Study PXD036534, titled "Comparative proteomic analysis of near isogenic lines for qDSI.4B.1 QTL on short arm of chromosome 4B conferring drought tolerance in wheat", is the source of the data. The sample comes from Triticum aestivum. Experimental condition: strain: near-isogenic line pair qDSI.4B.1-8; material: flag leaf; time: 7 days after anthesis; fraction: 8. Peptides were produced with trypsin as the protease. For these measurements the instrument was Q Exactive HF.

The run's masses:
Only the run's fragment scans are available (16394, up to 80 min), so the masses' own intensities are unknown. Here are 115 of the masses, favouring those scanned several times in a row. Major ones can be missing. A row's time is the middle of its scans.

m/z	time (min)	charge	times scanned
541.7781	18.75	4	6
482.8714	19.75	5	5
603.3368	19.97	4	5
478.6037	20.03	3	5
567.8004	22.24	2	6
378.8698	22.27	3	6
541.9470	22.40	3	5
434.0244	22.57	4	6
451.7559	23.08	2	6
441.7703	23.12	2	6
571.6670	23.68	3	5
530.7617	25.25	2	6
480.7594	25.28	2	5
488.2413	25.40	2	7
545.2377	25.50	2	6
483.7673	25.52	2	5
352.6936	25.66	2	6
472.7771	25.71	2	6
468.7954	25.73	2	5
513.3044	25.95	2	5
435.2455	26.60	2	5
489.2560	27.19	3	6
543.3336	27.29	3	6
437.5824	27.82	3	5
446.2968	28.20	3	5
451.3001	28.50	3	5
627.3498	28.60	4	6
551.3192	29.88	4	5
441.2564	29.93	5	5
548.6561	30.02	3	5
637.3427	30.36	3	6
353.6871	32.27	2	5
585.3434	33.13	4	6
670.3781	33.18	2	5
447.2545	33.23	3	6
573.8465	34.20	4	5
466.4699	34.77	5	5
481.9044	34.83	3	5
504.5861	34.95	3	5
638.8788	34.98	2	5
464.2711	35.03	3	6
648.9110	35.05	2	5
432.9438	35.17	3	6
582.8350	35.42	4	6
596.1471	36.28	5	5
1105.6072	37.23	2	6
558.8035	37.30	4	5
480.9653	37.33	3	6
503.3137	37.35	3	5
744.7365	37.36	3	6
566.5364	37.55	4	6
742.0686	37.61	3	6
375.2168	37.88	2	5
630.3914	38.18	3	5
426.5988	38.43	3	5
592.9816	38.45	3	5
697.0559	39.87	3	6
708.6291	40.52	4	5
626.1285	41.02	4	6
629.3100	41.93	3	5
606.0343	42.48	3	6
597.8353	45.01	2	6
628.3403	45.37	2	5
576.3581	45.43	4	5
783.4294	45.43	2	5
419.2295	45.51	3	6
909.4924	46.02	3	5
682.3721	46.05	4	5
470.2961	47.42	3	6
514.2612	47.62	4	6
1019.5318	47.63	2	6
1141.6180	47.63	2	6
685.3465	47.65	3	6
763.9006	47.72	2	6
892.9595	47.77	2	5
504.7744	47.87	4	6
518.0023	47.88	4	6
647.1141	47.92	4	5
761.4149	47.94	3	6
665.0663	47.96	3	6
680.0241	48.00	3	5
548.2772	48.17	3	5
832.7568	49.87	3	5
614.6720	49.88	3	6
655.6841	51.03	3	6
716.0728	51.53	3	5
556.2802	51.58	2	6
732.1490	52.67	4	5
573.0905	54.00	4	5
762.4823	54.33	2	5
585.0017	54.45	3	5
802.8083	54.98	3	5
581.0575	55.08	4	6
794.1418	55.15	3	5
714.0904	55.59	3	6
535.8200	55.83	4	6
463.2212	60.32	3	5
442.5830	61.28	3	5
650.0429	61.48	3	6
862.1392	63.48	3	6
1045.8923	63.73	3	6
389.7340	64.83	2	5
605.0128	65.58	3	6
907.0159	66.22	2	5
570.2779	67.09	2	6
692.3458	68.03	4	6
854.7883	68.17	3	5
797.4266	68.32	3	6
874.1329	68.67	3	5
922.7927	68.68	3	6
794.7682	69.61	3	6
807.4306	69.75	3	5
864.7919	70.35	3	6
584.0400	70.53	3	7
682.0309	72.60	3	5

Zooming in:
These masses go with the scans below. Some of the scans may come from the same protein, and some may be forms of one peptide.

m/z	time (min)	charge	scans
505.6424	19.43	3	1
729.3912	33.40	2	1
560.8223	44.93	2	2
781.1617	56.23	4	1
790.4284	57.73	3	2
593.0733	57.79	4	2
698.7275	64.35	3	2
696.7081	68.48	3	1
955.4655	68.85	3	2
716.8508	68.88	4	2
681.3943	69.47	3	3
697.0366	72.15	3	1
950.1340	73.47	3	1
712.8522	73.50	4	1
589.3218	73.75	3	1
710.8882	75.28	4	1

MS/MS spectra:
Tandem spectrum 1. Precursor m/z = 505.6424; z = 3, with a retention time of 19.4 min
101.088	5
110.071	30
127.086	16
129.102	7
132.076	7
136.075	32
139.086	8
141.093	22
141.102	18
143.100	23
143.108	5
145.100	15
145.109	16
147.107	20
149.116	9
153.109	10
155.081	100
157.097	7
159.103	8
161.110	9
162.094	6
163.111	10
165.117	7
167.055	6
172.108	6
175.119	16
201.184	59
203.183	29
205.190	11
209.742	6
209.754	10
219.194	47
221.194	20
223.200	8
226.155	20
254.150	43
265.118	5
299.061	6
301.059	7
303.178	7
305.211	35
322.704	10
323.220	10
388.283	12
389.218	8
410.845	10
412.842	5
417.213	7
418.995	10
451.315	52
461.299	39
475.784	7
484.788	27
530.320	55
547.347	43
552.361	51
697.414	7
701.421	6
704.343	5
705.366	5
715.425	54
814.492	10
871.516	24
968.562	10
Likeliest peptide: NK[iTRAQ8plex]PGVYTK[iTRAQ8plex]
Match confidence: 0.99
Runners-up: nothing close
Matched peaks:
- y1 +K[iTRAQ8plex], 451.315
- y2 +T, 552.361
- y3 +Y, 715.425
- y4 +V, 814.492
- y5 +G, 871.516
- y6 +P, 968.562
- y6^2, 484.788
- b2 +NK[iTRAQ8plex], 547.347
- b3^2 +P, 322.704
- b4 +G, 701.421
- y3-H2O, 697.414
- y6-H2O^2, 475.784
- b2-NH3, 530.320
- int PGV, 254.150
- int PGVY, 417.213
- imm. Y, 136.075
- whole tag, 305.211

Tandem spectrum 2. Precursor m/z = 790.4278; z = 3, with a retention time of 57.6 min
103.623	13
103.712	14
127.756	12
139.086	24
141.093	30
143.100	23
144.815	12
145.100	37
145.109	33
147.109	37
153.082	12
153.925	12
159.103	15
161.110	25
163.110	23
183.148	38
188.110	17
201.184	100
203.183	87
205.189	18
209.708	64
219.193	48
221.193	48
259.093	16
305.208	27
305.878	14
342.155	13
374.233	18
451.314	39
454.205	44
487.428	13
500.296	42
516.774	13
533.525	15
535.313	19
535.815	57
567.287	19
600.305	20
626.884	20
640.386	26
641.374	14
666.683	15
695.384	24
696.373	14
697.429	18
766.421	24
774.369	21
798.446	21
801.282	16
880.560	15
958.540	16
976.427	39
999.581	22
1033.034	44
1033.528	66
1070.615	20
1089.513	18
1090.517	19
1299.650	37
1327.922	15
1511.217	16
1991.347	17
Likeliest peptide: [iTRAQ8plex]-C[Methylthio]LK[iTRAQ8plex]APILSDSSC[Methylthio]K[iTRAQ8plex]
Match confidence: 0.99
Runners-up: nothing close
Matched peaks:
- y1 +K[iTRAQ8plex], 451.314
- y2 +C[Methylthio], 600.305
- y4 +SS, 774.369
- y6 +SD, 976.427
- y7 +L, 1089.513
- y9 +PI, 1299.650
- y12^2 +LK[iTRAQ8plex]A, 958.540
- b1 +[iTRAQ8plex]-C[Methylthio], 454.205
- b2 +L, 567.287
- b3 +K[iTRAQ8plex], 999.581
- b3^2, 500.296
- b4 +A, 1070.615
- b4^2, 535.815
- b7^2 +PIL, 697.429
- b9^2 +SD, 798.446
- whole tag, 305.208
- y7 iso1, 1090.517

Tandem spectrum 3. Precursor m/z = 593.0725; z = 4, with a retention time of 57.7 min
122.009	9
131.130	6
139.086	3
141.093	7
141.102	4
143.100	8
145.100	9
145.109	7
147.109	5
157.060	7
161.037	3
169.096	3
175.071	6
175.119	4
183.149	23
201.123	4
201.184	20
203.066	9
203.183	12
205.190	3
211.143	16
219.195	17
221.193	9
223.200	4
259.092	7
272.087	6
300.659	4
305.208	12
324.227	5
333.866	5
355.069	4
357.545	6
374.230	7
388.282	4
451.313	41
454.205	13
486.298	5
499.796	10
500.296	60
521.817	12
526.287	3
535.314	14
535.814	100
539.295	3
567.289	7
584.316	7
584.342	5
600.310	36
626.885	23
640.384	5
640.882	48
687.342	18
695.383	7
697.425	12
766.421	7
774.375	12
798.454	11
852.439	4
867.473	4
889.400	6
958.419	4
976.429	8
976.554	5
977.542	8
The same neutral mass as scan 2, at another charge and at about the same time. Shared peaks include that scan's b3^2, b4^2, b7^2, b9^2, y1, y2, y4 and y6.
Likeliest peptide: [iTRAQ8plex]-C[Methylthio]LK[iTRAQ8plex]APILSDSSC[Methylthio]K[iTRAQ8plex]
Match confidence: 0.99
Runners-up: nothing close
Matched peaks:
- y1 +K[iTRAQ8plex], 451.313
- y2 +C[Methylthio], 600.310
- y2^2, 300.659
- y3 +S, 687.342
- y4 +S, 774.375
- y5 +D, 889.400
- y6 +S, 976.429
- b1 +[iTRAQ8plex]-C[Methylthio], 454.205
- b2 +L, 567.289
- b3^2 +K[iTRAQ8plex], 500.296
- b4^2 +A, 535.814
- b5^2 +P, 584.342
- b6^2 +I, 640.882
- b7^2 +L, 697.425
- b9^2 +SD, 798.454
- y6-H2O, 958.419
- a2, 539.295
- int AP-CO, 141.102
- int SS-H2O, 157.060
- int AP, 169.096
- int SS, 175.071
- int PI-CO, 183.149
- int LS, 201.123
- int SD, 203.066
- int PI, 211.143
- int PIL, 324.227
- int PILSD, 526.287
- whole tag, 305.208

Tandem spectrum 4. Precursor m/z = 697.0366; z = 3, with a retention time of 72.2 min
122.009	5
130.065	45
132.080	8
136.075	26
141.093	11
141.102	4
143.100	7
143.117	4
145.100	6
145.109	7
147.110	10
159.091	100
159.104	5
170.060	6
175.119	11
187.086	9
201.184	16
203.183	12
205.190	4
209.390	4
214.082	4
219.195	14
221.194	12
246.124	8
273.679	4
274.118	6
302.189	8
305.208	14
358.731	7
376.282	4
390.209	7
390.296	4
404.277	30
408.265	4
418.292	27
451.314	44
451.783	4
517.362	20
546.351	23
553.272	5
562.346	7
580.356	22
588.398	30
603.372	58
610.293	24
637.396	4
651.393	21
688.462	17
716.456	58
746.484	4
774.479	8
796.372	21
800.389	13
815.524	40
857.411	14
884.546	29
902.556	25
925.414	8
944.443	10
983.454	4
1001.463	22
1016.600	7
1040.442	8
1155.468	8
Likeliest peptide: [iTRAQ8plex]-LQGIVSWGSGC[Methylthio]AQ[Deamidated]K[iTRAQ8plex]
Match confidence: 0.99
Runners-up: nothing close
Matched peaks:
- y1 +K[iTRAQ8plex], 451.314
- y2 +Q[Deamidated], 580.356
- y3 +A, 651.393
- y4 +C[Methylthio], 800.389
- y5 +G, 857.411
- y6 +S, 944.443
- y7 +G, 1001.463
- b1 +[iTRAQ8plex]-L, 418.292
- b2 +Q, 546.351
- b3 +G, 603.372
- b4 +I, 716.456
- b5 +V, 815.524
- b6 +S, 902.556
- y2-H2O, 562.346
- y7-H2O, 983.454
- b6-H2O, 884.546
- a1, 390.296
- a4, 688.462
- int SW-CO, 246.124
- int SW, 274.118
- imm. W, 159.091
- whole tag, 305.208

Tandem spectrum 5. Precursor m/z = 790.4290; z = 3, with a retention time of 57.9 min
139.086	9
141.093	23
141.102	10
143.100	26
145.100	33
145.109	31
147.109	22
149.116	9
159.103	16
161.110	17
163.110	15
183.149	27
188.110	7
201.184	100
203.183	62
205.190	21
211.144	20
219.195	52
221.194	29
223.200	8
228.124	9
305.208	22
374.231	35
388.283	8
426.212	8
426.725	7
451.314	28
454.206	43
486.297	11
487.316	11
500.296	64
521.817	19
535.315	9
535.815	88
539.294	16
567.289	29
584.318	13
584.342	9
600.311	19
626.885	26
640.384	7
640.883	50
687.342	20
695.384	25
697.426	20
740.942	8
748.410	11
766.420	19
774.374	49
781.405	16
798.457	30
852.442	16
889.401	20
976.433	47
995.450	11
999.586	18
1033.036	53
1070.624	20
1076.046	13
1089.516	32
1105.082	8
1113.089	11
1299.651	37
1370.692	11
Same precursor as scan 2 and at about the same time. Shared peaks include scan 2's b7^2, b9^2, y1, y2, y4, y6, y7 and y9.
Likeliest peptide: [iTRAQ8plex]-C[Methylthio]LK[iTRAQ8plex]APILSDSSC[Methylthio]K[iTRAQ8plex]
Match confidence: 0.99
Runners-up: nothing close
Matched peaks:
- y1 +K[iTRAQ8plex], 451.314
- y2 +C[Methylthio], 600.311
- y3 +S, 687.342
- y4 +S, 774.374
- y5 +D, 889.401
- y6 +S, 976.433
- y7 +L, 1089.516
- y9 +PI, 1299.651
- y10 +A, 1370.692
- b1 +[iTRAQ8plex]-C[Methylthio], 454.206
- b2 +L, 567.289
- b3 +K[iTRAQ8plex], 999.586
- b3^2, 500.296
- b4 +A, 1070.624
- b4^2, 535.815
- b5^2 +P, 584.342
- b6^2 +I, 640.883
- b7^2 +L, 697.426
- b8^2 +S, 740.942
- b9^2 +D, 798.457
- a1, 426.212
- a2, 539.294
- int PI-CO, 183.149
- int PI, 211.144
- whole tag, 305.208

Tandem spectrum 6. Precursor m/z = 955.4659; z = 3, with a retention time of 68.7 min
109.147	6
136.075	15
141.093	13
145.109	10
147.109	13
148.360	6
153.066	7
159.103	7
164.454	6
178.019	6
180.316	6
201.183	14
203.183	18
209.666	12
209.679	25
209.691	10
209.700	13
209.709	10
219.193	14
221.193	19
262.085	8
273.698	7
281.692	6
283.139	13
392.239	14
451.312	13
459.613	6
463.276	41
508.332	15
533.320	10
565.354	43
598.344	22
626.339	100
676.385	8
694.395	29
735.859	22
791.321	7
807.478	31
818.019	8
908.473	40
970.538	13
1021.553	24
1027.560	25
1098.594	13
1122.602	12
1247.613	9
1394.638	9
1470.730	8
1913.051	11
Likeliest peptide: [iTRAQ8plex]-SAYPGQITSNM[Oxidation]FC[Methylthio]AGYLEGGK[iTRAQ8plex]
Match confidence: 0.99
Runners-up: nothing close
Matched peaks:
- y1 +K[iTRAQ8plex], 451.312
- y2 +G, 508.332
- y3 +G, 565.354
- y4 +E, 694.395
- y5 +L, 807.478
- y6 +Y, 970.538
- y7 +G, 1027.560
- y8 +A, 1098.594
- b1 +[iTRAQ8plex]-S, 392.239
- b2 +A, 463.276
- b3 +Y, 626.339
- b6 +PGQ, 908.473
- b7 +I, 1021.553
- b8 +T, 1122.602
- y4-H2O, 676.385
- a3, 598.344
- int NM[Oxidation], 262.085
- int PGQ, 283.139
- imm. Y, 136.075

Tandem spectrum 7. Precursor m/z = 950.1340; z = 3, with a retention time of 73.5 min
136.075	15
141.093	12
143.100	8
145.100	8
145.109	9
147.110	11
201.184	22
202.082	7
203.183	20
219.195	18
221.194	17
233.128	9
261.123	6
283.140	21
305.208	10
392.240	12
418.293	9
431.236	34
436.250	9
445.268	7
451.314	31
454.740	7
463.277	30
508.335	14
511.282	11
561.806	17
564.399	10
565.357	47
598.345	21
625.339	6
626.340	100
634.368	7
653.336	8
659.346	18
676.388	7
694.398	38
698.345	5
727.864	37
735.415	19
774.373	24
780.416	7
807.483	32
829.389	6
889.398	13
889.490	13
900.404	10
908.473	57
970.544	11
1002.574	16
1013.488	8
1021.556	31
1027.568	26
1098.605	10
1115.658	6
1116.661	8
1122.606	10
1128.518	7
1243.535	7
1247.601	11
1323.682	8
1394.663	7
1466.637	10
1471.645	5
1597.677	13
Relative to scan 6, the neutral mass is about 16.00 Da lighter. The peaks in common include that scan's y1, y2, y3, y4, y5, y6, y7 and y8.
Likeliest peptide: [iTRAQ8plex]-SAYPGQITSNMFC[Methylthio]AGYLEGGK[iTRAQ8plex]
Match confidence: 0.99
Runners-up: nothing close
Matched peaks:
- y1 +K[iTRAQ8plex], 451.314
- y2 +G, 508.335
- y3 +G, 565.357
- y4 +E, 694.398
- y5 +L, 807.483
- y6 +Y, 970.544
- y7 +G, 1027.568
- y8 +A, 1098.605
- y9 +C[Methylthio], 1247.601
- y10 +F, 1394.663
- b1 +[iTRAQ8plex]-S, 392.240
- b2 +A, 463.277
- b3 +Y, 626.340
- b5 +PG, 780.416
- b6 +Q, 908.473
- b7 +I, 1021.556
- b8 +T, 1122.606
- b10 +SN, 1323.682
- y4-H2O, 676.388
- b2-H2O, 445.268
- a3, 598.345
- int SN, 202.082
- int YP-CO, 233.128
- int YP, 261.123
- int PGQ, 283.140
- imm. Y, 136.075
- whole tag, 305.208
Another precursor seems to contribute: [iTRAQ8plex]-LSETPGLINSSPYEDGWMIK[iTRAQ8plex] [z=3] - y2 564.399, b3 634.368, b4 735.415, b6 889.490, b7 1002.574, b8 1115.658

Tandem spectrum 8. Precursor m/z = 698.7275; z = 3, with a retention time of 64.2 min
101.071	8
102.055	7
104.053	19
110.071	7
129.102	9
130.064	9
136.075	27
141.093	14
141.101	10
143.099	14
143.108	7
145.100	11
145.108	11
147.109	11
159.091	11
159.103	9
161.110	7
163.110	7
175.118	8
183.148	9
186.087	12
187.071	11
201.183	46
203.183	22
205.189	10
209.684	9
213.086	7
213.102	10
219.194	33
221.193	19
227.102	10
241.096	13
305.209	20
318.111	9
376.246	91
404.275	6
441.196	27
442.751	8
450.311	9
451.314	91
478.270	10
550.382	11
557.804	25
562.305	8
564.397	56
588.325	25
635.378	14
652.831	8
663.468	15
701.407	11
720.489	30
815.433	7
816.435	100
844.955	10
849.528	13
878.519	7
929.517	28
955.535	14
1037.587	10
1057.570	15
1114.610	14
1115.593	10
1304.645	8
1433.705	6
Likeliest peptide: [iTRAQ8plex]-APDLDIQGMEGVIK[iTRAQ8plex]
Match confidence: 0.99
Runners-up: nothing close
Matched peaks:
- y1 +K[iTRAQ8plex], 451.314
- y2 +I, 564.397
- y3 +V, 663.468
- y4 +G, 720.489
- y5 +E, 849.528
- y7 +GM, 1037.587
- b1 +[iTRAQ8plex]-A, 376.246
- b3 +PD, 588.325
- b4 +L, 701.407
- b5 +D, 816.435
- b6 +I, 929.517
- b7 +Q, 1057.570
- int QG, 186.087
- int EG, 187.071
- int PD, 213.086
- int GME, 318.111
- int PDLD, 441.196
- imm. Q, 101.071
- imm. E, 102.055
- imm. M, 104.053
- whole tag, 305.209

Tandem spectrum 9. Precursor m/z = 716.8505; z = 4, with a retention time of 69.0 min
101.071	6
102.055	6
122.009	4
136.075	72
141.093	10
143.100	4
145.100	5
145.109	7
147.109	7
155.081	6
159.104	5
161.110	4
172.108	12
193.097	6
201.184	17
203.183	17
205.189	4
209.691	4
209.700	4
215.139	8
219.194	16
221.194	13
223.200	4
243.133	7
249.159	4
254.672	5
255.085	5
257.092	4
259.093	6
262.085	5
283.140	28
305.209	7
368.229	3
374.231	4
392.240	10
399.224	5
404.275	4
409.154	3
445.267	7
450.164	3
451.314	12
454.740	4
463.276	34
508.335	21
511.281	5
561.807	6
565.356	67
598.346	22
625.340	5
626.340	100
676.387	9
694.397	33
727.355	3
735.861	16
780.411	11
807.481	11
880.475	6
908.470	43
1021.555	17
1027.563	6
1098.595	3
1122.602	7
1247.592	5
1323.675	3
The same neutral mass as scan 6, at another charge and at about the same time. The peaks in common include that scan's b8, y1, y2, y3, y4, y5, y7 and y8.
Likeliest peptide: [iTRAQ8plex]-SAYPGQITSNM[Oxidation]FC[Methylthio]AGYLEGGK[iTRAQ8plex]
Match confidence: 0.99
Runners-up: nothing close
Matched peaks:
- y1 +K[iTRAQ8plex], 451.314
- y2 +G, 508.335
- y2^2, 254.672
- y3 +G, 565.356
- y4 +E, 694.397
- y5 +L, 807.481
- y7 +GY, 1027.563
- y8 +A, 1098.595
- y9 +C[Methylthio], 1247.592
- b1 +[iTRAQ8plex]-S, 392.240
- b2 +A, 463.276
- b3 +Y, 626.340
- b5 +PG, 780.411
- b6 +Q, 908.470
- b7 +I, 1021.555
- b8 +T, 1122.602
- b10 +SN, 1323.675
- y4-H2O, 676.387
- b2-H2O, 445.267
- a3, 598.346
- a6, 880.475
- int PG, 155.081
- int IT, 215.139
- int LE, 243.133
- int NM[Oxidation], 262.085
- int PGQ, 283.140
- int TSNM[Oxidation], 450.164
- imm. Q, 101.071
- imm. E, 102.055
- imm. Y, 136.075
- whole tag, 305.209

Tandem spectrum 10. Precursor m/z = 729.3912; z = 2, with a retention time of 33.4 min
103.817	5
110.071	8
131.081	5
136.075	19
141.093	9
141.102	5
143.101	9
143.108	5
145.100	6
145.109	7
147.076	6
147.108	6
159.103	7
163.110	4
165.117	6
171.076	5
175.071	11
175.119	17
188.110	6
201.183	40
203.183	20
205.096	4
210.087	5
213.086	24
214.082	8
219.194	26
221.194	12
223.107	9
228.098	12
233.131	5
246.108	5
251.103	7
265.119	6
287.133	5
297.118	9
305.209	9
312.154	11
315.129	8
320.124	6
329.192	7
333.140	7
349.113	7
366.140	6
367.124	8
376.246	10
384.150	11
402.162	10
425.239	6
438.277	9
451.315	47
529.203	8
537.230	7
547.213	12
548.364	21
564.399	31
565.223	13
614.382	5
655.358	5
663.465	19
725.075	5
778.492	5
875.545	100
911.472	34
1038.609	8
Likeliest peptide: SSGTSYPDVLK[iTRAQ8plex]
Match confidence: 0.99
Runners-up: nothing close
Matched peaks:
- y1 +K[iTRAQ8plex], 451.315
- y2 +L, 564.399
- y3 +V, 663.465
- y4 +D, 778.492
- y5 +P, 875.545
- y5^2, 438.277
- y6 +Y, 1038.609
- b2 +SS, 175.071
- b4 +GT, 333.140
- b3-H2O, 214.082
- b4-H2O, 315.129
- b5-H2O, 402.162
- b6-H2O, 565.223
- a2, 147.076
- int SGT-H2O, 228.098
- int SGT, 246.108
- int PDV, 312.154
- int PDVL, 425.239
- imm. Y, 136.075
- whole tag, 305.209

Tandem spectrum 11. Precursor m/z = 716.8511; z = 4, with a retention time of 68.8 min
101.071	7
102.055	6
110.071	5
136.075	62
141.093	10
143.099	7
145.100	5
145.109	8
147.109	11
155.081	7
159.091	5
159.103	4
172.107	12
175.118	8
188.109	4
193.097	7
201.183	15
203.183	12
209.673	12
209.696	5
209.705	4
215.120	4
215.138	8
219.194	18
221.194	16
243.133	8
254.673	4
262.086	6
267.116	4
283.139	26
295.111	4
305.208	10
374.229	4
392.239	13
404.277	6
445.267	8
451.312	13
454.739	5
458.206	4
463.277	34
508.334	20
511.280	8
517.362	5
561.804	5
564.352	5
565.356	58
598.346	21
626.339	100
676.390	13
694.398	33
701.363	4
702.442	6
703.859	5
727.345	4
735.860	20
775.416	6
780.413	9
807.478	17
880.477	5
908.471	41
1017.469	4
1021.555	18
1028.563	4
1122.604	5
Same neutral mass as scan 6, at another charge and at about the same time. Recurring here: that scan's b6, b7, b8, y1, y2, y3, y4 and y5.
Likeliest peptide: [iTRAQ8plex]-SAYPGQITSNM[Oxidation]FC[Methylthio]AGYLEGGK[iTRAQ8plex]
Match confidence: 0.99
Runners-up: nothing close
Matched peaks:
- y1 +K[iTRAQ8plex], 451.312
- y2 +G, 508.334
- y2^2, 254.673
- y3 +G, 565.356
- y4 +E, 694.398
- y5 +L, 807.478
- b1 +[iTRAQ8plex]-S, 392.239
- b2 +A, 463.277
- b3 +Y, 626.339
- b5 +PG, 780.413
- b6 +Q, 908.471
- b7 +I, 1021.555
- b8 +T, 1122.604
- y4-H2O, 676.390
- b2-H2O, 445.267
- a3, 598.346
- a6, 880.477
- int PG, 155.081
- int IT, 215.138
- int LE, 243.133
- int NM[Oxidation], 262.086
- int M[Oxidation]F-CO, 267.116
- int PGQ, 283.139
- int M[Oxidation]F, 295.111
- imm. Q, 101.071
- imm. E, 102.055
- imm. Y, 136.075
- whole tag, 305.208

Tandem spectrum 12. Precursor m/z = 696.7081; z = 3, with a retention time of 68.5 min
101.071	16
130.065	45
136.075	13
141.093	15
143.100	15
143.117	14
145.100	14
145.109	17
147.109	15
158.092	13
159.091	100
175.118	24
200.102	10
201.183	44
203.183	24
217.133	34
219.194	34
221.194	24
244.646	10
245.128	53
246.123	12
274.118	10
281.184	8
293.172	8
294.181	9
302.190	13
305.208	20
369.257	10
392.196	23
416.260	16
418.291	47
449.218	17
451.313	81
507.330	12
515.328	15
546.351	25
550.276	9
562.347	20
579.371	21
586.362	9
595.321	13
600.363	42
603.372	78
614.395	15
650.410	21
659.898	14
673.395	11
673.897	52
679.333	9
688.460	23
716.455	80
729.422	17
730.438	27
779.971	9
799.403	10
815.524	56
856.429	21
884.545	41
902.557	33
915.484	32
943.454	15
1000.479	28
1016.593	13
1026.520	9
Compared with scan 4, the neutral mass is about 0.99 Da lighter. The peaks in common include scan 4's b1, b2, b3, b4, b5, b6 and y1. Moved by the same mass: that scan's y2 to 579.371, y3 to 650.410, y4 to 799.403, y5 to 856.429, y6 to 943.454.
Likeliest peptide: [iTRAQ8plex]-LQGIVSWGSGC[Methylthio]AQK[iTRAQ8plex]
Match confidence: 0.99
Runners-up: nothing close
Matched peaks:
- y1 +K[iTRAQ8plex], 451.313
- y2 +Q, 579.371
- y3 +A, 650.410
- y4 +C[Methylthio], 799.403
- y5 +G, 856.429
- y6 +S, 943.454
- y7 +G, 1000.479
- b1 +[iTRAQ8plex]-L, 418.291
- b2 +Q, 546.351
- b3 +G, 603.372
- b4 +I, 716.455
- b5 +V, 815.524
- b6 +S, 902.557
- y2-NH3, 562.347
- b6-H2O, 884.545
- a4, 688.460
- int AQ, 200.102
- int SW-CO, 246.123
- int SW, 274.118
- imm. Q, 101.071
- imm. W, 159.091
- whole tag, 305.208

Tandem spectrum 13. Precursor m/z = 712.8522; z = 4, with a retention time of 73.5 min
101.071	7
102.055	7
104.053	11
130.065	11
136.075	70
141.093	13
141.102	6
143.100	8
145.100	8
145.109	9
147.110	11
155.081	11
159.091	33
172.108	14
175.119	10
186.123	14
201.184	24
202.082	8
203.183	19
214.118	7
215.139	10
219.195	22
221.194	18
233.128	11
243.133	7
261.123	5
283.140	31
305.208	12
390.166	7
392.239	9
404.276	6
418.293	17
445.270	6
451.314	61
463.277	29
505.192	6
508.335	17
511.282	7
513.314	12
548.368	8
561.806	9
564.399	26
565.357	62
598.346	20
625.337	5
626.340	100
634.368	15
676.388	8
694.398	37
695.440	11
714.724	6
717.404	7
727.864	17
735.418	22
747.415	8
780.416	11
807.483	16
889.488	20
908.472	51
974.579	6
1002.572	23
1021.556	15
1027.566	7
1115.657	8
Same neutral mass as scan 7, in a different charge state and at about the same time. The peaks in common include scan 7's b6, b7, y1, y2, y3, y4, y5 and y7.
Likeliest peptide: [iTRAQ8plex]-SAYPGQITSNMFC[Methylthio]AGYLEGGK[iTRAQ8plex]
Match confidence: 0.99
Runners-up: nothing close
Matched peaks:
- y1 +K[iTRAQ8plex], 451.314
- y2 +G, 508.335
- y3 +G, 565.357
- y4 +E, 694.398
- y5 +L, 807.483
- y7 +GY, 1027.566
- b1 +[iTRAQ8plex]-S, 392.239
- b2 +A, 463.277
- b3 +Y, 626.340
- b5 +PG, 780.416
- b6 +Q, 908.472
- b7 +I, 1021.556
- y4-H2O, 676.388
- b2-H2O, 445.270
- a3, 598.346
- int PG, 155.081
- int SN, 202.082
- int IT, 215.139
- int YP-CO, 233.128
- int LE, 243.133
- int YP, 261.123
- int PGQ, 283.140
- imm. Q, 101.071
- imm. E, 102.055
- imm. M, 104.053
- imm. Y, 136.075
- whole tag, 305.208
Another precursor seems to contribute: [iTRAQ8plex]-LSETPGLINSSPYEDGWMIK[iTRAQ8plex] [z=4] - y2 564.399, b3 634.368, y3 695.440, b4 735.418, b6 889.488, b7 1002.572, b8 1115.657

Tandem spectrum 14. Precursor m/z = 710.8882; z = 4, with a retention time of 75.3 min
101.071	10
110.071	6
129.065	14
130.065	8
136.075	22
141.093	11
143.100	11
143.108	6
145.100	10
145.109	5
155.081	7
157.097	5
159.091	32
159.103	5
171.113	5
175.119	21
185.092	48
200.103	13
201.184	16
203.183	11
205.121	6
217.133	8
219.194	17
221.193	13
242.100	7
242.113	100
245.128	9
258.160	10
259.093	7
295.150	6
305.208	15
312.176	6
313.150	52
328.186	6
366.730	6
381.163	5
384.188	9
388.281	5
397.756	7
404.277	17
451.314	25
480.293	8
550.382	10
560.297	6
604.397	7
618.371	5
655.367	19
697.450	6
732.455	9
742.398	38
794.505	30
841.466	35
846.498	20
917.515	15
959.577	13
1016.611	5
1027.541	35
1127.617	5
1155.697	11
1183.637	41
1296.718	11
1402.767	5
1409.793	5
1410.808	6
Likeliest peptide: [Acetyl]-AAGAAGGGSDELK[iTRAQ8plex]LLGVWVSPFVHR
Match confidence: 0.99
Runners-up: nothing close
Matched peaks:
- y1 +R, 175.119
- y2 +H, 312.176
- y5 +PFV, 655.367
- y5^2, 328.186
- y6 +S, 742.398
- y7 +V, 841.466
- y8 +W, 1027.541
- y10 +GV, 1183.637
- y11 +L, 1296.718
- y12 +L, 1409.793
- b2 +[Acetyl]-AA, 185.092
- b3 +G, 242.113
- b4 +A, 313.150
- b5 +A, 384.188
- y2-NH3, 295.150
- a2, 157.097
- int AG-CO, 101.071
- int AG, 129.065
- int LG, 171.113
- int AGA, 200.103
- int PF-CO, 217.133
- int PF, 245.128
- imm. H, 110.071
- imm. W, 159.091
- y12 iso1, 1410.808

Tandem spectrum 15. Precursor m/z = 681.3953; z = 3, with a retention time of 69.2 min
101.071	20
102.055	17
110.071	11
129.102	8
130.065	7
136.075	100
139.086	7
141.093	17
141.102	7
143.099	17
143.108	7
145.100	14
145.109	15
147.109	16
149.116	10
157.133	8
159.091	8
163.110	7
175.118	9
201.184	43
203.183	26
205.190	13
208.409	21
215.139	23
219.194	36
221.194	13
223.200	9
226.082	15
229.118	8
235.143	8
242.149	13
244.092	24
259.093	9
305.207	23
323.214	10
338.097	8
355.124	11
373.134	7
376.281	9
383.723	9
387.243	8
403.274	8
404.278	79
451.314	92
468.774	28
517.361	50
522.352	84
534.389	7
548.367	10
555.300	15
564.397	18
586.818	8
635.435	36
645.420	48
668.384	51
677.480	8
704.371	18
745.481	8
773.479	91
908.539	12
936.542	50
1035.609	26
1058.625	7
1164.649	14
Likeliest peptide: [iTRAQ8plex]-VLQQYVENELAK[iTRAQ8plex]
Match confidence: 0.99
Runners-up: nothing close
Matched peaks:
- y1 +K[iTRAQ8plex], 451.314
- y2 +A, 522.352
- y3 +L, 635.435
- b1 +[iTRAQ8plex]-V, 404.278
- b2 +L, 517.361
- b3 +Q, 645.420
- b4 +Q, 773.479
- b5 +Y, 936.542
- b6 +V, 1035.609
- b7 +E, 1164.649
- a1, 376.281
- a4, 745.481
- a5, 908.539
- int EN-H2O, 226.082
- int VE, 229.118
- int LQ, 242.149
- int EN, 244.092
- int ENE-H2O, 355.124
- int ENE, 373.134
- imm. Q, 101.071
- imm. E, 102.055
- imm. Y, 136.075

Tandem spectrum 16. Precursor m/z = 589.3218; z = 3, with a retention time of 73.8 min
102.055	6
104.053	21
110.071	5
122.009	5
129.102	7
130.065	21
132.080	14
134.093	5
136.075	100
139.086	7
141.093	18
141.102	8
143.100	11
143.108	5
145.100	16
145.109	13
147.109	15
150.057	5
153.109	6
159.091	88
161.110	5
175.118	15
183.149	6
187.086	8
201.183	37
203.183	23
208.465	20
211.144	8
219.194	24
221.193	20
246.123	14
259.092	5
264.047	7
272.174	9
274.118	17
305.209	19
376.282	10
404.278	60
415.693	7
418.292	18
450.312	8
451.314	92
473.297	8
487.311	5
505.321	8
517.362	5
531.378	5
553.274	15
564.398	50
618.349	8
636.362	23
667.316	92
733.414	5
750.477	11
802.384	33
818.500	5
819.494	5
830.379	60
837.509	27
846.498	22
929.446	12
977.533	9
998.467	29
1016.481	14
Likeliest peptide: [iTRAQ8plex]-VC[Methylthio]NYVSWIK[iTRAQ8plex]
Match confidence: 0.99
Runners-up: nothing close
Matched peaks:
- y1 +K[iTRAQ8plex], 451.314
- y2 +I, 564.398
- y3 +W, 750.477
- y4 +S, 837.509
- b1 +[iTRAQ8plex]-V, 404.278
- b2 +C[Methylthio], 553.274
- b3 +N, 667.316
- b4 +Y, 830.379
- b5 +V, 929.446
- b6 +S, 1016.481
- y4-H2O, 819.494
- b6-H2O, 998.467
- a1, 376.282
- a4, 802.384
- int SW-CO, 246.123
- int C[Methylthio]N, 264.047
- int SW, 274.118
- imm. Y, 136.075
- imm. W, 159.091
- whole tag, 305.209

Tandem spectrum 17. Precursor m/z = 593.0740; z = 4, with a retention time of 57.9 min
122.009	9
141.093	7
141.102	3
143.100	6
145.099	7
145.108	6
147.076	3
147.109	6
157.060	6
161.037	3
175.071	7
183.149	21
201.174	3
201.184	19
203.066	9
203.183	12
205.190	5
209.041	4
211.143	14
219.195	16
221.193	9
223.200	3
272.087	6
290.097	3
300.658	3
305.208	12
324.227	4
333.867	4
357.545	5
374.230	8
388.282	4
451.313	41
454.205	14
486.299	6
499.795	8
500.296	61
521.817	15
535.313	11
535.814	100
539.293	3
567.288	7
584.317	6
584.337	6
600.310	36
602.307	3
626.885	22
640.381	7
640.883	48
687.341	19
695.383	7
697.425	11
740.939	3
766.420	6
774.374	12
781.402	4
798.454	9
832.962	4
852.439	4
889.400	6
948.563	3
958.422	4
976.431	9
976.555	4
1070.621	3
The same neutral mass as scan 5, in a different charge state and at about the same time. The peaks in common include scan 5's b8^2, b9^2, y1, y2, y3, y4, y5 and y6.
Likeliest peptide: [iTRAQ8plex]-C[Methylthio]LK[iTRAQ8plex]APILSDSSC[Methylthio]K[iTRAQ8plex]
Match confidence: 0.99
Runners-up: nothing close
Matched peaks:
- y1 +K[iTRAQ8plex], 451.313
- y2 +C[Methylthio], 600.310
- y2^2, 300.658
- y3 +S, 687.341
- y4 +S, 774.374
- y5 +D, 889.400
- y6 +S, 976.431
- b1 +[iTRAQ8plex]-C[Methylthio], 454.205
- b2 +L, 567.288
- b3^2 +K[iTRAQ8plex], 500.296
- b4 +A, 1070.621
- b4^2, 535.814
- b5^2 +P, 584.337
- b6^2 +I, 640.883
- b7^2 +L, 697.425
- b8^2 +S, 740.939
- b9^2 +D, 798.454
- y6-H2O, 958.422
- b10-H2O^2, 832.962
- a2, 539.293
- int SS-CO, 147.076
- int SS-H2O, 157.060
- int SS, 175.071
- int PI-CO, 183.149
- int SD, 203.066
- int PI, 211.143
- int SDS-H2O, 272.087
- int SDS, 290.097
- int PIL, 324.227
- whole tag, 305.208

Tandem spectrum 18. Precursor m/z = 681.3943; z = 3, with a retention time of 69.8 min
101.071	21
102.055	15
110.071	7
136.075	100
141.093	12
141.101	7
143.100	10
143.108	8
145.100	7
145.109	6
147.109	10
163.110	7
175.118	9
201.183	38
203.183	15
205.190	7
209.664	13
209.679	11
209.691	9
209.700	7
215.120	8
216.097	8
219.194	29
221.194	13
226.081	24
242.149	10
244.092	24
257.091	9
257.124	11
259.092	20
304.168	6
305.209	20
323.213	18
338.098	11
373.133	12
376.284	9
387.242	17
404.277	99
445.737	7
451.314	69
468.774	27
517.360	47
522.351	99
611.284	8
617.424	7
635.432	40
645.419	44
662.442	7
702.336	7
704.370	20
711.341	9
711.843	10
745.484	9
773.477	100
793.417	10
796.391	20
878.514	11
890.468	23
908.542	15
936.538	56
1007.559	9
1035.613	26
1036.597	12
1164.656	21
Same precursor as scan 15. Shared peaks include that scan's b3, b4, b5, b6, b7, y1, y2 and y3.
Likeliest peptide: [iTRAQ8plex]-VLQQYVENELAK[iTRAQ8plex]
Match confidence: 0.99
Runners-up: nothing close
Matched peaks:
- y1 +K[iTRAQ8plex], 451.314
- y2 +A, 522.351
- y3 +L, 635.432
- y5 +NE, 878.514
- y6 +E, 1007.559
- b1 +[iTRAQ8plex]-V, 404.277
- b2 +L, 517.360
- b3 +Q, 645.419
- b4 +Q, 773.477
- b5 +Y, 936.538
- b6 +V, 1035.613
- b7 +E, 1164.656
- a1, 376.284
- a3, 617.424
- a4, 745.484
- a5, 908.542
- int EN-CO, 216.097
- int EN-H2O, 226.081
- int LQ, 242.149
- int EN, 244.092
- int QQ, 257.124
- int ENE, 373.133
- imm. Q, 101.071
- imm. E, 102.055
- imm. Y, 136.075
- whole tag, 305.209

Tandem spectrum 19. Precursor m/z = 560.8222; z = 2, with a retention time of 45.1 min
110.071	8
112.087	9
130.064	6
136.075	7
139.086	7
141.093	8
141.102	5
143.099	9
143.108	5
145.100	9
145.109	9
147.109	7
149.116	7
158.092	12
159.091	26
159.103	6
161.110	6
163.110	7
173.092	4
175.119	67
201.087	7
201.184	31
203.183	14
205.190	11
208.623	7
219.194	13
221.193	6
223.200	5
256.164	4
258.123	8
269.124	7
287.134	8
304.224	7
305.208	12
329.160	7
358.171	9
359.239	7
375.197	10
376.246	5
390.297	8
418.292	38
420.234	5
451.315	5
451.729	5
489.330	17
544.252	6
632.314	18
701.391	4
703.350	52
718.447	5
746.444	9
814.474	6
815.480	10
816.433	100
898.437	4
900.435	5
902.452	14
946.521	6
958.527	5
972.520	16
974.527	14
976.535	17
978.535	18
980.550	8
Likeliest peptide: [iTRAQ8plex]-LAAWAER
Match confidence: 0.80
Runners-up: anything else 0.20
Matched peaks:
- y1 +R, 175.119
- y3 +AE, 375.197
- y5 +AW, 632.314
- y6 +A, 703.350
- b1 +[iTRAQ8plex]-L, 418.292
- b2 +A, 489.330
- b4 +AW, 746.444
- b6 +AE, 946.521
- y1-NH3, 158.092
- y2-NH3, 287.134
- y3-NH3, 358.171
- y4-NH3, 544.252
- a1, 390.297
- a4, 718.447
- int AAW, 329.160
- imm. R-NH3, 112.087
- imm. W, 159.091

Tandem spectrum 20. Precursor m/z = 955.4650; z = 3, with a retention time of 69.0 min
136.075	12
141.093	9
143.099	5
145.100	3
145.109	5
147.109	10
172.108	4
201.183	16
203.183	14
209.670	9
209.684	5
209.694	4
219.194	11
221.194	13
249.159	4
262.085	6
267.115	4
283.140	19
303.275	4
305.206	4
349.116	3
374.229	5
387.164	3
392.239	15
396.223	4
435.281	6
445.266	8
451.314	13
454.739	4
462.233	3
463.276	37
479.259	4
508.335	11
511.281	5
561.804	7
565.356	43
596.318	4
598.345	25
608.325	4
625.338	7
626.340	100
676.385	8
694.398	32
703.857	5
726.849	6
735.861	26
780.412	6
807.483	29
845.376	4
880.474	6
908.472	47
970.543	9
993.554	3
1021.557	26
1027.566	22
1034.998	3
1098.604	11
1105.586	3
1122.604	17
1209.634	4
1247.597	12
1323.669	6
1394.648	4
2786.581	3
Same neutral mass as scan 9, at another charge and at about the same time. Shared peaks include scan 9's y1, y2, y3, y4, y5, y7, y8 and y9.
Likeliest peptide: [iTRAQ8plex]-SAYPGQITSNM[Oxidation]FC[Methylthio]AGYLEGGK[iTRAQ8plex]
Match confidence: 0.99
Runners-up: nothing close
Matched peaks:
- y1 +K[iTRAQ8plex], 451.314
- y2 +G, 508.335
- y3 +G, 565.356
- y4 +E, 694.398
- y5 +L, 807.483
- y6 +Y, 970.543
- y7 +G, 1027.566
- y8 +A, 1098.604
- y9 +C[Methylthio], 1247.597
- y10 +F, 1394.648
- b1 +[iTRAQ8plex]-S, 392.239
- b2 +A, 463.276
- b3 +Y, 626.340
- b5 +PG, 780.412
- b6 +Q, 908.472
- b7 +I, 1021.557
- b8 +T, 1122.604
- b9 +S, 1209.634
- b10 +N, 1323.669
- y4-H2O, 676.385
- b2-H2O, 445.266
- b3-H2O, 608.325
- b8-NH3, 1105.586
- a2, 435.281
- a3, 598.345
- a6, 880.474
- a7, 993.554
- int NM[Oxidation], 262.085
- int PGQ, 283.140
- int SNM[Oxidation], 349.116
- int PGQI, 396.223
- imm. Y, 136.075

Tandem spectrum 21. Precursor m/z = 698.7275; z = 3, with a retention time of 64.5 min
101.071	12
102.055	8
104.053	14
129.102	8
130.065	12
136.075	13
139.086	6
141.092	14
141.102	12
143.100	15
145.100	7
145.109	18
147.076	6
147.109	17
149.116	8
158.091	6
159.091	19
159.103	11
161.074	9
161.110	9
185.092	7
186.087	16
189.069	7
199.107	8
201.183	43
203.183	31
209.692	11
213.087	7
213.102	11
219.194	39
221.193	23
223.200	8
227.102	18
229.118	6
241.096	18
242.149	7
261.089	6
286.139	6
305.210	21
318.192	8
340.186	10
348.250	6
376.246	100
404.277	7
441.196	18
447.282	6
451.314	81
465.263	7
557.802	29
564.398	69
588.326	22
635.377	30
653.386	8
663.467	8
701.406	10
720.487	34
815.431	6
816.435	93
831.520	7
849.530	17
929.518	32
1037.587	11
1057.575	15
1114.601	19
The same precursor as scan 8 and at about the same time. Shared peaks include that scan's b6, b7, y1, y2, y3, y4, y5 and y7.
Likeliest peptide: [iTRAQ8plex]-APDLDIQGMEGVIK[iTRAQ8plex]
Match confidence: 0.99
Runners-up: nothing close
Matched peaks:
- y1 +K[iTRAQ8plex], 451.314
- y2 +I, 564.398
- y3 +V, 663.467
- y4 +G, 720.487
- y5 +E, 849.530
- y7 +GM, 1037.587
- b1 +[iTRAQ8plex]-A, 376.246
- b3 +PD, 588.326
- b4 +L, 701.406
- b5 +D, 816.435
- b6 +I, 929.518
- b7 +Q, 1057.575
- b8 +G, 1114.601
- y5-H2O, 831.520
- a1, 348.250
- int QG-CO, 158.091
- int GM-CO, 161.074
- int PD-CO, 185.092
- int QG, 186.087
- int GM, 189.069
- int PD, 213.087
- int DL, 229.118
- int IQ, 242.149
- int ME, 261.089
- int EGV, 286.139
- int PDLD, 441.196
- imm. Q, 101.071
- imm. E, 102.055
- imm. M, 104.053
- whole tag, 305.210

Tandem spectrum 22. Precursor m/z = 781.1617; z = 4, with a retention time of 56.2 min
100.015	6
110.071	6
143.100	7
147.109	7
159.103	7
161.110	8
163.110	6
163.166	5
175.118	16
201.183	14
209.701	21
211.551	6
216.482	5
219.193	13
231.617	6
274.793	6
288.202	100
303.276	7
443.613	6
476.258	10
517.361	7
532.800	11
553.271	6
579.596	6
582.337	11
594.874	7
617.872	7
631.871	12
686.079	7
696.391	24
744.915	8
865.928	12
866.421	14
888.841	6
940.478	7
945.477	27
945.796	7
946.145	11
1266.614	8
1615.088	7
Likeliest peptide: [iTRAQ8plex]-FIDRDLVVEPMSTTGSTQPSRPDIR
Match confidence: 0.90
Runners-up: nothing close
Matched peaks:
- y1 +R, 175.118
- y2 +I, 288.202
- y16^2, 865.928
- b5^2, 476.258
- b6^2 +L, 532.800
- b7^2 +V, 582.337
- b8^2 +V, 631.871
- b9^2 +E, 696.391
- b10^2 +P, 744.915
- b23^3, 945.477
- int PSRPD, 553.271

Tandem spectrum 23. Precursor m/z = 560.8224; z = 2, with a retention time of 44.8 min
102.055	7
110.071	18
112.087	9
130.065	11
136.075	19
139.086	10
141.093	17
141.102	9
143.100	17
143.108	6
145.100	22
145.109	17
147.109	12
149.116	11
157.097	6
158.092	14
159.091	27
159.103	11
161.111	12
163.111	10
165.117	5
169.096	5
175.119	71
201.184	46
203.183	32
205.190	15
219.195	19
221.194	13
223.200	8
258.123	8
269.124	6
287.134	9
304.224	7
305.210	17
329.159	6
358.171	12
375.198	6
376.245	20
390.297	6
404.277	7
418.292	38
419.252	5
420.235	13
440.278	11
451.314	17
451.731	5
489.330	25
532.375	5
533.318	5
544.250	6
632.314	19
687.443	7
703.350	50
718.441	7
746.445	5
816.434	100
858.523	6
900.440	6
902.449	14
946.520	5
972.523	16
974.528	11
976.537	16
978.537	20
Likeliest peptide: [iTRAQ8plex]-LAAWAER
Match confidence: 0.85
Runners-up: anything else 0.15
Matched peaks:
- y1 +R, 175.119
- y3 +AE, 375.198
- y5 +AW, 632.314
- y6 +A, 703.350
- b1 +[iTRAQ8plex]-L, 418.292
- b2 +A, 489.330
- b4 +AW, 746.445
- b6 +AE, 946.520
- y1-NH3, 158.092
- y2-NH3, 287.134
- y3-NH3, 358.171
- y4-NH3, 544.250
- a1, 390.297
- a3, 532.375
- int AAW, 329.159
- imm. E, 102.055
- imm. R-NH3, 112.087
- imm. W, 159.091
- whole tag, 305.210

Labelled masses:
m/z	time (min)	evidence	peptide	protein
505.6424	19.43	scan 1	NK[iTRAQ8plex]PGVYTK[iTRAQ8plex]	PRSS1 of Bos taurus, a contaminant
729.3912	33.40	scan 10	SSGTSYPDVLK[iTRAQ8plex]	PRSS1 of Bos taurus, a contaminant
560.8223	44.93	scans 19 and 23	[iTRAQ8plex]-LAAWAER	glutathione transferase (A0A7H4LP51)
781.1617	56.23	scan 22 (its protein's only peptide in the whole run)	[iTRAQ8plex]-FIDRDLVVEPMSTTGSTQPSRPDIR	Uncharacterized protein (A0A3B6A2B1) (rests on one peptide)
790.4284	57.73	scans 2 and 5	[iTRAQ8plex]-C[Methylthio]LK[iTRAQ8plex]APILSDSSC[Methylthio]K[iTRAQ8plex]	PRSS1 of Bos taurus, a contaminant
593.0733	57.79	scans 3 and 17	[iTRAQ8plex]-C[Methylthio]LK[iTRAQ8plex]APILSDSSC[Methylthio]K[iTRAQ8plex]	PRSS1 of Bos taurus, a contaminant
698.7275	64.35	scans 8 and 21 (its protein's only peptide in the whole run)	[iTRAQ8plex]-APDLDIQGMEGVIK[iTRAQ8plex]	Ferredoxin thioredoxin reductase alpha chain domain-containing protein (A0A3B6QFR9) (rests on one peptide)
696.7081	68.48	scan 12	[iTRAQ8plex]-LQGIVSWGSGC[Methylthio]AQK[iTRAQ8plex]	PRSS1 of Bos taurus, a contaminant
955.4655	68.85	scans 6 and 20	[iTRAQ8plex]-SAYPGQITSNM[Oxidation]FC[Methylthio]AGYLEGGK[iTRAQ8plex]	PRSS1 of Bos taurus, a contaminant
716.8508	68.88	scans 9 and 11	[iTRAQ8plex]-SAYPGQITSNM[Oxidation]FC[Methylthio]AGYLEGGK[iTRAQ8plex]	PRSS1 of Bos taurus, a contaminant
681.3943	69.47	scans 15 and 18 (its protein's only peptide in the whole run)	[iTRAQ8plex]-VLQQYVENELAK[iTRAQ8plex]	Clp R domain-containing protein (A0A3B6IZS6) (rests on one peptide)
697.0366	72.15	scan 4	[iTRAQ8plex]-LQGIVSWGSGC[Methylthio]AQ[Deamidated]K[iTRAQ8plex]	PRSS1 of Bos taurus, a contaminant
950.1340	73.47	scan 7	[iTRAQ8plex]-SAYPGQITSNMFC[Methylthio]AGYLEGGK[iTRAQ8plex]	PRSS1 of Bos taurus, a contaminant
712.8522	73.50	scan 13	[iTRAQ8plex]-SAYPGQITSNMFC[Methylthio]AGYLEGGK[iTRAQ8plex]	PRSS1 of Bos taurus, a contaminant
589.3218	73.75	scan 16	[iTRAQ8plex]-VC[Methylthio]NYVSWIK[iTRAQ8plex]	PRSS1 of Bos taurus, a contaminant
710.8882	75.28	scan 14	[Acetyl]-AAGAAGGGSDELK[iTRAQ8plex]LLGVWVSPFVHR	glutathione transferase (A0A7H4LP51)

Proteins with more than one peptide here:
- Scans 1, 2, 3, 4, 5, 6, 7, 9, 10, 11, 12, 13, 16, 17 and 20: 6 peptides of Serine protease 1 (PRSS1, P00760, Bos taurus), a common contaminant. These scans cover residues 149-193 and 210-240 of its 246 residues.
- Scans 14 and 23: 2 peptides of glutathione transferase (CAMPLR22A2D_LOCUS5021, A0A7H4LP51). These scans cover residues 32-56 and 229-235 of its 271 residues. Scan 19 may belong here too.